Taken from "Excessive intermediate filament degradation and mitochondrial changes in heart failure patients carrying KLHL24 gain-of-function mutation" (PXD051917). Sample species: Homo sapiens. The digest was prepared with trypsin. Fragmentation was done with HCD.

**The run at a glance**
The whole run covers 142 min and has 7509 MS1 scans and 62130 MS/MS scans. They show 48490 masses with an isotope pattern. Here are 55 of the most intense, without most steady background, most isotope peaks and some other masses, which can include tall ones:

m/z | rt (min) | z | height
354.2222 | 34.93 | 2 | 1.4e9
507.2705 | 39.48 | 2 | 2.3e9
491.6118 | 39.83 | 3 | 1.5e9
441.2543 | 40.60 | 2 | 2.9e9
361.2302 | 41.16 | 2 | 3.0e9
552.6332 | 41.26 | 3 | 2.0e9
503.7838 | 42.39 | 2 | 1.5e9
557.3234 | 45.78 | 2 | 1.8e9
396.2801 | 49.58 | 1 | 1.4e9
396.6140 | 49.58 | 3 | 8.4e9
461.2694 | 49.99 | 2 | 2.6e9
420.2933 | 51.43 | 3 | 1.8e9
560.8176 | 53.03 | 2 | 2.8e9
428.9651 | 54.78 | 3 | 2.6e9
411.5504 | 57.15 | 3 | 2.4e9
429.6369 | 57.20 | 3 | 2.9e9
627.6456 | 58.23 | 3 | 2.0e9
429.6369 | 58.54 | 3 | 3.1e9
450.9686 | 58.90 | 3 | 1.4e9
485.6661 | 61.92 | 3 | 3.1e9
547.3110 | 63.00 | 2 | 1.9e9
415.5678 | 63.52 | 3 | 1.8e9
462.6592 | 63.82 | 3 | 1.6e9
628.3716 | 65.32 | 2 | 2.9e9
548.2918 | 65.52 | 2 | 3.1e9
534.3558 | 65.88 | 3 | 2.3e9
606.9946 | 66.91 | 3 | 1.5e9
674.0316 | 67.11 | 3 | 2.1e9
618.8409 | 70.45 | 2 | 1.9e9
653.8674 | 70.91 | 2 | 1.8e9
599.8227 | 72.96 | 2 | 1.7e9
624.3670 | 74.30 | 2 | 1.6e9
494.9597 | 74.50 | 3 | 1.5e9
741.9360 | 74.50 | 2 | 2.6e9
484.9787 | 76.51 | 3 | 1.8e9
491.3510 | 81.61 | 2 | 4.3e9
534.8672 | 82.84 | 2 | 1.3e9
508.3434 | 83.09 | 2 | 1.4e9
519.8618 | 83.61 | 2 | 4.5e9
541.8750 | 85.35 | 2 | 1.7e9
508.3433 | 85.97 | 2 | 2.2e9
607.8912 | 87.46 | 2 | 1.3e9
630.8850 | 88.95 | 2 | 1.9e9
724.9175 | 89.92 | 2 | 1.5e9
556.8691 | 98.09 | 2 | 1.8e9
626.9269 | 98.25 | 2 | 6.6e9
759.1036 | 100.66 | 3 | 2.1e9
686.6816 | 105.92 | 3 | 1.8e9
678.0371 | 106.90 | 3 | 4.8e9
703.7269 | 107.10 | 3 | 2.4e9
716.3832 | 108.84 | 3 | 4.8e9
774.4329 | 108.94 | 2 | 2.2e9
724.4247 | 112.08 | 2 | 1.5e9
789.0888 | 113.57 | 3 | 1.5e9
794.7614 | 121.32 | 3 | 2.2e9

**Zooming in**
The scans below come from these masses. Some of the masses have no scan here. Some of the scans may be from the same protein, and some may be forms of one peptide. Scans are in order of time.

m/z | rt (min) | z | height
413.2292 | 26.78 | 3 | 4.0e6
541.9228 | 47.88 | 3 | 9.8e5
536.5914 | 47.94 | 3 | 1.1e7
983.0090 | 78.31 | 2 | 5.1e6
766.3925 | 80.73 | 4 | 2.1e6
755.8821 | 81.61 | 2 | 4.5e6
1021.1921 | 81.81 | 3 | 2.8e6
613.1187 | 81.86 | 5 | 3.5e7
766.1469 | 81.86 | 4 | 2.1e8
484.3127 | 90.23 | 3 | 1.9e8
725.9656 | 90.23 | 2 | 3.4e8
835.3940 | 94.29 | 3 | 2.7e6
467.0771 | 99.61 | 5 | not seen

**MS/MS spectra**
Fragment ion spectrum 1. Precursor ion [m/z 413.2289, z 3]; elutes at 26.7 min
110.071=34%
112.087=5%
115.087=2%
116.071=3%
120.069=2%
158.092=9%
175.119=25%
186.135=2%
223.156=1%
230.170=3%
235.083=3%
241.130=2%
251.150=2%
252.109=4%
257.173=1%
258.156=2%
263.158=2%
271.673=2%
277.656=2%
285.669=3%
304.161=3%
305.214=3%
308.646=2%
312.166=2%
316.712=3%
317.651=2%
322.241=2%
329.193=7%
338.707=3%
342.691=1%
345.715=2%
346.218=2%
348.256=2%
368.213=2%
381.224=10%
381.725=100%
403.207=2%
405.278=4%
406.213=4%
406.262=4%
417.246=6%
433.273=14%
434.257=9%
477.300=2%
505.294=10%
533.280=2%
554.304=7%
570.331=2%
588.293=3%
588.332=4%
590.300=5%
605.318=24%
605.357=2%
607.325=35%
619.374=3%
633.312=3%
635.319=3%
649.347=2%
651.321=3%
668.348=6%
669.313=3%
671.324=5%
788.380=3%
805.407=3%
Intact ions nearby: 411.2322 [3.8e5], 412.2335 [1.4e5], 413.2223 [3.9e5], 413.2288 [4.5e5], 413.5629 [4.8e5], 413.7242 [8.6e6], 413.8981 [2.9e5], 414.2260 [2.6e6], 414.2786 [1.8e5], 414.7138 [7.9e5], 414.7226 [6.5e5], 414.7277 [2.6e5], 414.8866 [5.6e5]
Putative peptide: (tmtpro)-QHNHLER, probability 99%
Peak labels:
ion	m/z
imm H	110.071
imm R-NH3	112.087
y1-NH3	158.092
y1	175.119
y4++	277.656
b2++	285.669
y2	304.161
intact tag	305.214
b3++	342.691
y6++	403.207
a1	405.278
y3	417.246
b1	433.273
y4	554.304
b2	570.331
y5-NH3	651.321
y5	668.348
y6-NH3	788.380
y6	805.407

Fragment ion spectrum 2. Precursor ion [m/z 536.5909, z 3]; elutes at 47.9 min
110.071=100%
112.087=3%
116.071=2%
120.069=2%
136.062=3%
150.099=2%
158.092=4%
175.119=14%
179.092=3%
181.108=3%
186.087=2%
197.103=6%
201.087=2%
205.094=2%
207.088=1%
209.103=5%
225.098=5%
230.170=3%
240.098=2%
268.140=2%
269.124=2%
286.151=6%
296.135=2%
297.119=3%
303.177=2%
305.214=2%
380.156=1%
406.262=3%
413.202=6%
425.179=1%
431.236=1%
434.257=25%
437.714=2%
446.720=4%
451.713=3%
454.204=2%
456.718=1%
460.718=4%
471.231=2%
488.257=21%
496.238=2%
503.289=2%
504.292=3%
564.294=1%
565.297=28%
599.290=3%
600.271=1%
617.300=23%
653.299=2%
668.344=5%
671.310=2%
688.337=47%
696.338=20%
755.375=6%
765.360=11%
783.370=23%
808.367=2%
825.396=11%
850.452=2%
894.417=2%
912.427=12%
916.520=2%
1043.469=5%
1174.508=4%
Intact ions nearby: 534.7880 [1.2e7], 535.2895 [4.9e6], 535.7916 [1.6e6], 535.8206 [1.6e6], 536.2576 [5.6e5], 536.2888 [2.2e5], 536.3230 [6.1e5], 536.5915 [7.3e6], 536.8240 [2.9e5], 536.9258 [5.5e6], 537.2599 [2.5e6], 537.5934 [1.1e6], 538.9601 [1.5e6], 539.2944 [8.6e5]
Putative peptide: (tmtpro)-EMMSHAEGQQR, probability 99%
Peak labels:
ion	m/z
imm H	110.071
imm R-NH3	112.087
y1-NH3	158.092
y1	175.119
int HA-CO	181.108
int GQ	186.087
int SH-CO	197.103
int AE	201.087
int SH-H2O	207.088
int HA	209.103
int SH	225.098
y2-NH3	286.151
int SHA	296.135
y2	303.177
intact tag	305.214
a1	406.262
y7++	413.202
int SHAE	425.179
y3	431.236
b1	434.257
b5-H2O++	451.713
y8++	456.718
b5++	460.718
y4-NH3	471.231
y4	488.257
b6++	496.238
b2	565.297
y5-H2O	599.290
y5-NH3	600.271
y5	617.300
b9++	653.299
a3	668.344
y6-NH3	671.310
y6	688.337
b3	696.338
a4	755.375
b4-H2O	765.360
b4	783.370
y7-NH3	808.367
y7	825.396
y8-H2O	894.417
y8	912.427
y9	1043.469
y10	1174.508

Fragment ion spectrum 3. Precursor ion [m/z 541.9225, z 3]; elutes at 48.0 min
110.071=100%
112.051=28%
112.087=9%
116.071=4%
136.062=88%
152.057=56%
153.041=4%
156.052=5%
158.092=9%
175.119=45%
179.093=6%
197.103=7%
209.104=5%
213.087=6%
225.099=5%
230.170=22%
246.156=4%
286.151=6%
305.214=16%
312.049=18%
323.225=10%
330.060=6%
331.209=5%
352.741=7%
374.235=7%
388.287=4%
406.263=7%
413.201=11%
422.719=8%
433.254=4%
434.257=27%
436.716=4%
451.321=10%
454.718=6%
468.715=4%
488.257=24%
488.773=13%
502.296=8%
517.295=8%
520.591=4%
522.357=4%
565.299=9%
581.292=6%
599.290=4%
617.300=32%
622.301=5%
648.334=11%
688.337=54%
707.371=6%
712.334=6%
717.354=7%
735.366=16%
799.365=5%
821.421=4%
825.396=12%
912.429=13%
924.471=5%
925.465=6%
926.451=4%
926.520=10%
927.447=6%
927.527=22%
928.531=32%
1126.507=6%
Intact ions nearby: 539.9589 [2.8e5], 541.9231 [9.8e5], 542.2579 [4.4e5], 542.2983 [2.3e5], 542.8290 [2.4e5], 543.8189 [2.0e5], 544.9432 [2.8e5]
Relative to scan 2, the neutral mass is about 15.99 Da heavier. Recurring here: scan 2's b1, y1, y4, y5, y6, y7, y7++ and y8. Moved by the same mass, divided by the ion's charge: that scan's b2 to 581.292, b3 to 712.334, b4 to 799.365, b5++ to 468.715.
Putative peptide: (tmtpro)-EM(ox)MSHAEGQQR, probability 50% / (tmtpro)-EMM(ox)SHAEGQQR, probability 45%
The doubt is over which residue is modified.
Peak labels (first sequence):
ion	m/z
imm H	110.071
imm R-NH3	112.087
y1-NH3	158.092
y1	175.119
int SH-CO	197.103
int HA	209.104
int SH	225.099
y2-NH3	286.151
intact tag	305.214
a1	406.263
y7++	413.201
b1	434.257
b5++	468.715
y4	488.257
b2-CH4SO	517.295
p-CH4SO+++	520.591
b2	581.292
y5-H2O	599.290
y5	617.300
b3-CH4SO	648.334
y6	688.337
b3	712.334
b4-CH4SO	735.366
b4	799.365
y7	825.396
y8	912.429
y10-CH4SO	1126.507

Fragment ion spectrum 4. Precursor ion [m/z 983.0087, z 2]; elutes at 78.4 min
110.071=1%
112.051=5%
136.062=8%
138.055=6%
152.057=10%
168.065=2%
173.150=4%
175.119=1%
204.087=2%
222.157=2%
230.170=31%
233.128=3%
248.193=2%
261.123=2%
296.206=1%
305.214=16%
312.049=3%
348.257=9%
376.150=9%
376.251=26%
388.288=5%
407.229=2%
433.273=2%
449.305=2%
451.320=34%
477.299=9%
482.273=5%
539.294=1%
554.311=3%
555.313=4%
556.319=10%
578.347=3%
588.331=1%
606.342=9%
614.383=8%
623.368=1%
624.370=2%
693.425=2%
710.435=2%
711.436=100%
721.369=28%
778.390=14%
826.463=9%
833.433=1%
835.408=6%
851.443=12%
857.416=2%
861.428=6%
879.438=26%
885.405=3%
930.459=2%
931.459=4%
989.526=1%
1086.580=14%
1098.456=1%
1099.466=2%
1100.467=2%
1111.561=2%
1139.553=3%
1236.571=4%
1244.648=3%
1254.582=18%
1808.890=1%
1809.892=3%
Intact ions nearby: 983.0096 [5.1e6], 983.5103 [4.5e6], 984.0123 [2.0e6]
Putative peptide: (tmtpro)-ATEDGTPYDPYK(tmtpro), probability 99%
Peak labels:
ion	m/z
int PY-CO	233.128
int PY	261.123
intact tag	305.214
a1	348.257
int PYD	376.150
b1	376.251
a2	449.305
y1	451.320
b2	477.299
a3	578.347
b3-H2O	588.331
b3	606.342
y2	614.383
y3-H2O	693.425
y3	711.436
b4	721.369
b5	778.390
y4	826.463
a6	851.443
b6-H2O	861.428
b6	879.438
y5	989.526
y6	1086.580
a8	1111.561
b8	1139.553
b9-H2O	1236.571
y8	1244.648
b9	1254.582

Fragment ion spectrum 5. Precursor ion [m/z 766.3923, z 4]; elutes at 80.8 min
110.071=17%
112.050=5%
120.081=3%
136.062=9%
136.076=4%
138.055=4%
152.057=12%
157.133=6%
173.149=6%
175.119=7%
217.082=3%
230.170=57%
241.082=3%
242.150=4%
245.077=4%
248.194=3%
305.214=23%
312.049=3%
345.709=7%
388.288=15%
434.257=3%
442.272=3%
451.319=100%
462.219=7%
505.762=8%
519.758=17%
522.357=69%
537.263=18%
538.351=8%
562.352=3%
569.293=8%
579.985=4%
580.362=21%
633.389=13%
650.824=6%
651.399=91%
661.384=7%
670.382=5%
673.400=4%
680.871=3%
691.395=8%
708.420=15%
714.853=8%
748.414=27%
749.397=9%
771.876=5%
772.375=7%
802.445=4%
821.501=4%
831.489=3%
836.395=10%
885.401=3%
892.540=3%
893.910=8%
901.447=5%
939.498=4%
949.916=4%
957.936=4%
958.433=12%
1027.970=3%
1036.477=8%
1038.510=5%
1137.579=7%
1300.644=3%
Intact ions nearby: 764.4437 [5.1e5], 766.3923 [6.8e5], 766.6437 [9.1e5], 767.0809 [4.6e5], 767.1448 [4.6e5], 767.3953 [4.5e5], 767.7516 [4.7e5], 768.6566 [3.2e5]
Putative peptide: (tmtpro)-HIDC(cam)AHVYQNEN(deam)EVGVAIQEK(tmtpro), probability 95%
Peak labels:
ion	m/z
imm H	110.071
imm Y	136.076
intact tag	305.214
y3-H2O++	345.709
b1	442.272
y1	451.319
b6++	519.758
y2-H2O	562.352
b7++	569.293
y2	580.362
b8++	650.824
b3	670.382
y3-NH3	691.395
y3	708.420
b9++	714.853
b10++	771.876
b10++ isotope	772.375
y4	821.501
b11++	836.395
b12-NH3++	885.401
y5	892.540
b12++	893.910
b5	901.447
b13-NH3++	949.916
b13++	958.433
b15-NH3++	1027.970
b15++	1036.477
b6	1038.510
b7	1137.579
b8	1300.644

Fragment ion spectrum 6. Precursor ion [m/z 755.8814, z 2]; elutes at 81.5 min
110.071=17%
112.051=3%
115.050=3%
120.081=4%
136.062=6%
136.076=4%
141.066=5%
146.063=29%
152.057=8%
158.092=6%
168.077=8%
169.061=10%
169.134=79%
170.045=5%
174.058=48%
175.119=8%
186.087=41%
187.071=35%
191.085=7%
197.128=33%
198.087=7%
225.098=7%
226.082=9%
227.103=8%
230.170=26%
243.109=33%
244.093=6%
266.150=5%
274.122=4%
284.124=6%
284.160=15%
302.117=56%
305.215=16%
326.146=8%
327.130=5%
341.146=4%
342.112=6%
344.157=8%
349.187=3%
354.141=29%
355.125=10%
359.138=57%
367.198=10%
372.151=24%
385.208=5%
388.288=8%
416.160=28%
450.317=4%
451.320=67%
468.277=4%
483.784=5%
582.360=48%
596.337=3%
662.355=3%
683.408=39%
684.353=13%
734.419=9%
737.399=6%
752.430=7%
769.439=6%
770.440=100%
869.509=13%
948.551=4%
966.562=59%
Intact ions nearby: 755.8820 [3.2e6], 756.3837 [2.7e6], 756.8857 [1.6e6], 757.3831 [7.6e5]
Putative peptide: (ac)-MQGGEPVSTMK(tmtpro), probability 99%
Peak labels:
ion	m/z
int GG	115.050
a1	146.063
int QG-CO	158.092
int GE-H2O	169.061
int PV-CO	169.134
b1	174.058
int QG	186.087
int GE	187.071
int PV	197.128
int GGE-H2O	226.082
int EP	227.103
int QGG	243.109
int GGE	244.093
int PVS-H2O	266.150
a2	274.122
int GEP	284.124
int PVS	284.160
b2	302.117
intact tag	305.215
int GGEP	341.146
b3-NH3	342.112
b3	359.138
int QGGE	372.151
int PVST	385.208
b4	416.160
y1	451.320
y6++	483.784
y2	582.360
y3	683.408
y4-H2O	752.430
y4	770.440
y5	869.509
y6-H2O	948.551
y6	966.562

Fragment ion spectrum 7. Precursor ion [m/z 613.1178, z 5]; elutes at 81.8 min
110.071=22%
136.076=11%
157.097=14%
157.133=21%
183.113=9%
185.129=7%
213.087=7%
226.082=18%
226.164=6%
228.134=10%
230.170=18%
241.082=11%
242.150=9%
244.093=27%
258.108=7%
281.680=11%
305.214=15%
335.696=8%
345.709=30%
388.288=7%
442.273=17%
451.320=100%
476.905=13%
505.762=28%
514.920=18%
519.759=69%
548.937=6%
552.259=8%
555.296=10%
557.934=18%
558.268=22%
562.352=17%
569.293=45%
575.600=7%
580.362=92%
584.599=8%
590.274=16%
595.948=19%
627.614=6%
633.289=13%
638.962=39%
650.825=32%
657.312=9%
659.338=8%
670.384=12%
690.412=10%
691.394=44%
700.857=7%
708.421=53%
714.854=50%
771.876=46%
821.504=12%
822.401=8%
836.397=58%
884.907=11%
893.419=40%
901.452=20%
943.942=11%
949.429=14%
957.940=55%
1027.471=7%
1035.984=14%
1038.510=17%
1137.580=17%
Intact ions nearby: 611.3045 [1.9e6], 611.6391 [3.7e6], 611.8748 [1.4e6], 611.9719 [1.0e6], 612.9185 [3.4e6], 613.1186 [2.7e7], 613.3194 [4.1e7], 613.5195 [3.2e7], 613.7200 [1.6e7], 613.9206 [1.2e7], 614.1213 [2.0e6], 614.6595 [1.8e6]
Against scan 5, the neutral mass is about 0.99 Da lighter. Recurring here: that scan's b8++, b9++, b10++, b11++, y1, y2, y3 and y4. Shifted by that mass, divided by the ion's charge: scan 5's b12++ to 893.419, b13++ to 957.940, b15++ to 1035.984.
Putative peptide: (tmtpro)-HIDC(cam)AHVYQNENEVGVAIQEK(tmtpro), probability 99%
Peak labels:
ion	m/z
imm H	110.071
imm Y	136.076
int VG	157.097
int AI-CO	157.133
int AI	185.129
int NE-H2O	226.082
y1++	226.164
int GVA	228.134
int IQ	242.150
int NE	244.093
int QE	258.108
y2-H2O++	281.680
intact tag	305.214
b3++	335.696
y3-H2O++	345.709
b1	442.273
y1	451.320
b9+++	476.905
b10+++	514.920
b6++	519.759
b11+++	557.934
b11+++ isotope	558.268
y2-H2O	562.352
b7++	569.293
y2	580.362
b12+++	595.948
b13+++	638.962
b8++	650.825
b3	670.384
y3-H2O	690.412
y3-NH3	691.394
y3	708.421
b9++	714.854
b10++	771.876
y4	821.504
b11++	836.397
b12-NH3++	884.907
b12++	893.419
b5	901.452
b13-NH3++	949.429
b13++	957.940
b15-NH3++	1027.471
b15++	1035.984
b6	1038.510
b7	1137.580

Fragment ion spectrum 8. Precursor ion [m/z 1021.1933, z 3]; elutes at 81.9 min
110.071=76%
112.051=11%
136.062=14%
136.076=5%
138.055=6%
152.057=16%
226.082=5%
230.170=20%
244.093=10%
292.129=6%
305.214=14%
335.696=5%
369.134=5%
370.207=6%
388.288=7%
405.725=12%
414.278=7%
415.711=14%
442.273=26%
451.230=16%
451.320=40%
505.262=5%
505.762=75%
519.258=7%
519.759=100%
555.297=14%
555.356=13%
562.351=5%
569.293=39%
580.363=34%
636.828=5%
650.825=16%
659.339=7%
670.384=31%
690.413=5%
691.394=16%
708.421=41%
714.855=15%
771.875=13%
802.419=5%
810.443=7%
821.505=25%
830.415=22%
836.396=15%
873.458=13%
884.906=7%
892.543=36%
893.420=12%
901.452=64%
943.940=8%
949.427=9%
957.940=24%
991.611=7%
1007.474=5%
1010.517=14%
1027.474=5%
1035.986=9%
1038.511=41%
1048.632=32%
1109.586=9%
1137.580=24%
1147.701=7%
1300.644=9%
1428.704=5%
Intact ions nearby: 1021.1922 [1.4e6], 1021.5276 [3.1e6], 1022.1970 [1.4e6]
Same neutral mass as scan 7, in a different charge state and at about the same time. Recurring here: that scan's b11++, b12++, b13++, b15++, y1, y2, y3 and y4.
Putative peptide: (tmtpro)-HIDC(cam)AHVYQNENEVGVAIQEK(tmtpro), probability 99%
Peak labels:
ion	m/z
imm H	110.071
imm Y	136.076
int NE-H2O	226.082
int NE	244.093
int YQ	292.129
intact tag	305.214
b3++	335.696
int C(cam)AH	369.134
a1	414.278
b4++	415.711
b1	442.273
b5++	451.230
y1	451.320
b6++	519.759
b2	555.356
y2-H2O	562.351
b7++	569.293
y2	580.363
b8++	650.825
b3	670.384
y3-H2O	690.413
y3-NH3	691.394
y3	708.421
b9++	714.855
b10++	771.875
a4	802.419
y4	821.505
b4	830.415
b11++	836.396
a5	873.458
b12-NH3++	884.906
y5	892.543
b12++	893.420
b5	901.452
b13-NH3++	949.427
b13++	957.940
y6	991.611
b14++	1007.474
a6	1010.517
b15-NH3++	1027.474
b15++	1035.986
b6	1038.511
y7	1048.632
a7	1109.586
b7	1137.580
y8	1147.701
b8	1300.644
b9	1428.704

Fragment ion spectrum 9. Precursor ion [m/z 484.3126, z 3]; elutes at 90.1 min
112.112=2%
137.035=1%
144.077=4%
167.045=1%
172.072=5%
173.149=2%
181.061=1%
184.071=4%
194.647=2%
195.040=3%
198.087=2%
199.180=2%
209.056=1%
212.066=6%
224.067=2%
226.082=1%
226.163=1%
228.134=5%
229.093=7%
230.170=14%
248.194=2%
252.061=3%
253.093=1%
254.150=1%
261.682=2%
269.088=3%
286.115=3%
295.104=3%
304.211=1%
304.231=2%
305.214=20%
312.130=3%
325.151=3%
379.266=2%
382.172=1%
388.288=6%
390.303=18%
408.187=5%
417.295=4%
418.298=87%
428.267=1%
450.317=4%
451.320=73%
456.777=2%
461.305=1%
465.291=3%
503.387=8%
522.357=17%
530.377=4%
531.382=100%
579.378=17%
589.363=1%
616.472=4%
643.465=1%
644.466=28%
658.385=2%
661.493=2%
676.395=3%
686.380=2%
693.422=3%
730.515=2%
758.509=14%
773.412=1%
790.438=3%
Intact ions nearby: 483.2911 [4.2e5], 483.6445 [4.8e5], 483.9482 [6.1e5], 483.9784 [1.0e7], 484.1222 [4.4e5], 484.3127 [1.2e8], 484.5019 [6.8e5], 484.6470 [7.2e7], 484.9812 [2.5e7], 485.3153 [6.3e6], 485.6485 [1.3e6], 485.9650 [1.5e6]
Putative peptide: (tmtpro)-LLLNNGAK(tmtpro), probability 99%
Peak labels:
ion	m/z
int NG-CO	144.077
int NG	172.072
y1++	226.163
int LN	228.134
int NN	229.093
y2++	261.682
int NNG	286.115
intact tag	305.214
a1	390.303
b1	418.298
y1	451.320
a2	503.387
y2	522.357
b2	531.382
y3	579.378
a3	616.472
b3	644.466
y4-NH3	676.395
y4	693.422
a4	730.515
b4	758.509
y5-NH3	790.438

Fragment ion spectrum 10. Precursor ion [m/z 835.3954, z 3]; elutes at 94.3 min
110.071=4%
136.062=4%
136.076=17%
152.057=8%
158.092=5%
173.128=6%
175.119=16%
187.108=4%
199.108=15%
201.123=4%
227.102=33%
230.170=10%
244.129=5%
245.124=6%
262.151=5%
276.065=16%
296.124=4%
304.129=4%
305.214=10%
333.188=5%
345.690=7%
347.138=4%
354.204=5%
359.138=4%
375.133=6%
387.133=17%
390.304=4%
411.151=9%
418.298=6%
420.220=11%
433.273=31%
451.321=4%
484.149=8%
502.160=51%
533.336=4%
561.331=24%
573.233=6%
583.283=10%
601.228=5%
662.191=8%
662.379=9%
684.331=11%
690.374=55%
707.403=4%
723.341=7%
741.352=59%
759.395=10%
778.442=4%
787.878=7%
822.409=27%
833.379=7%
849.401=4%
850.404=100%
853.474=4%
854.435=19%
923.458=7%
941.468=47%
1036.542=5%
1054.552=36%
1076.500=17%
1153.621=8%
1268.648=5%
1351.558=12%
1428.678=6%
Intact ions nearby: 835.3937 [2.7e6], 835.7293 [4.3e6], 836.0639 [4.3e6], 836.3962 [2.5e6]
Putative peptide: (tmtpro)-QQEC(cam)PEC(cam)DVLSLGTYSASR, probability 99%
Peak labels:
ion	m/z
imm Y	136.076
y1-NH3	158.092
int LS-CO	173.128
y1	175.119
int PE-CO	199.108
int LS	201.123
int PE	227.102
y2-NH3	245.124
y2	262.151
int C(cam)D	276.065
intact tag	305.214
y3	333.188
int C(cam)DV	375.133
int EC(cam)P	387.133
y4	420.220
b1	433.273
int PEC(cam)D	502.160
a2	533.336
b2	561.331
y5	583.283
int PEC(cam)DV	601.228
a3	662.379
y6	684.331
b3	690.374
y7-H2O	723.341
y7	741.352
a4	822.409
b4-NH3	833.379
b4	850.404
y8	854.435
y9-H2O	923.458
y9	941.468
y10-H2O	1036.542
y10	1054.552
b6	1076.500
y11	1153.621
y12	1268.648
b8	1351.558
y13	1428.678

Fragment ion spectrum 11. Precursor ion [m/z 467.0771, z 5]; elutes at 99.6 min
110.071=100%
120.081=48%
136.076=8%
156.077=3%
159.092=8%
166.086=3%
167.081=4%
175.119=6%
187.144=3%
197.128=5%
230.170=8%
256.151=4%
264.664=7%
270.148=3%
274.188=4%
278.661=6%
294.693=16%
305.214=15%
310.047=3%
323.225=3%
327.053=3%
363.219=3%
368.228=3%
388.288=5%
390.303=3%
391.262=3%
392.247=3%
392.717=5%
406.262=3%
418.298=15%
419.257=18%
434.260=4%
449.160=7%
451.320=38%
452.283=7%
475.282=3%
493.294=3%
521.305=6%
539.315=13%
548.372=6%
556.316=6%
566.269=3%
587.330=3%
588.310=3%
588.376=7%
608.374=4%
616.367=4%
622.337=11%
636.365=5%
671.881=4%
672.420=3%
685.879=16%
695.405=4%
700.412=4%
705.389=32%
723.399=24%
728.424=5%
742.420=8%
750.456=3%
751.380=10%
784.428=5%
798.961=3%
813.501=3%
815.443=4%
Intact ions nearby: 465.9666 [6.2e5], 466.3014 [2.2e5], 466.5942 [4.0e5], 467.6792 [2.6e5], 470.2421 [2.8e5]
Putative peptide: (tmtpro)-NHLDYRPVALLFHK(tmtpro), probability 99%
Peak labels:
ion	m/z
imm H	110.071
imm F	120.081
imm Y	136.076
int PV	197.128
b2-NH3++	270.148
b2++	278.661
y2++	294.693
intact tag	305.214
y3++	368.228
a1	391.262
b4++	392.717
b1	419.257
y1	451.320
b2	556.316
y2	588.376
b9++	685.879
b10++	742.420
b4	784.428
b11++	798.961

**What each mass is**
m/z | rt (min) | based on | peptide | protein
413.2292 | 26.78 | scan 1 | (tmtpro)-QHNHLER | OSBP
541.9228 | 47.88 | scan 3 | (tmtpro)-EM(ox)MSHAEGQQR (site uncertain) | OSBPL11
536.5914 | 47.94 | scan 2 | (tmtpro)-EMMSHAEGQQR | OSBPL11
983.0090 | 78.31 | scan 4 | (tmtpro)-ATEDGTPYDPYK(tmtpro) | OSBP
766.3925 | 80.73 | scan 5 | (tmtpro)-HIDC(cam)AHVYQNEN(deam)EVGVAIQEK(tmtpro) | AKR1B1
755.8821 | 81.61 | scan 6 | (ac)-MQGGEPVSTMK(tmtpro) | OSBPL11
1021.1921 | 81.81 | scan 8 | (tmtpro)-HIDC(cam)AHVYQNENEVGVAIQEK(tmtpro) | AKR1B1
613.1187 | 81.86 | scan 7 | (tmtpro)-HIDC(cam)AHVYQNENEVGVAIQEK(tmtpro) | AKR1B1
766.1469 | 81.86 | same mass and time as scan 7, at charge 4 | (tmtpro)-HIDC(cam)AHVYQNENEVGVAIQEK(tmtpro) | AKR1B1
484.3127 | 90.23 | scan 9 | (tmtpro)-LLLNNGAK(tmtpro) | AKR1B1
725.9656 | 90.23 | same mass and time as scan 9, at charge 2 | (tmtpro)-LLLNNGAK(tmtpro) | AKR1B1
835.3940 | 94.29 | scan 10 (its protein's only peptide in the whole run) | (tmtpro)-QQEC(cam)PEC(cam)DVLSLGTYSASR | MGAT2 (rests on one peptide)
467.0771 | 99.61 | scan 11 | (tmtpro)-NHLDYRPVALLFHK(tmtpro) | PTEN

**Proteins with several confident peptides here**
- Scans 1 and 4: 2 peptides of Oxysterol-binding protein 1 (OSBP, P22059). These scans cover residues 314-320 and 757-768 of its 807 residues.
- Scans 2, 3 and 6: 2 peptides of Oxysterol-binding protein-related protein 11 (OSBPL11, Q9BXB4). These scans cover residues 1-11 and 222-232 of its 747 residues.
- Scans 5, 7, 8 and 9: 2 peptides of Aldo-keto reductase family 1 member B1 (AKR1B1, P15121). These scans cover residues 5-12 and 42-62 of its 316 residues.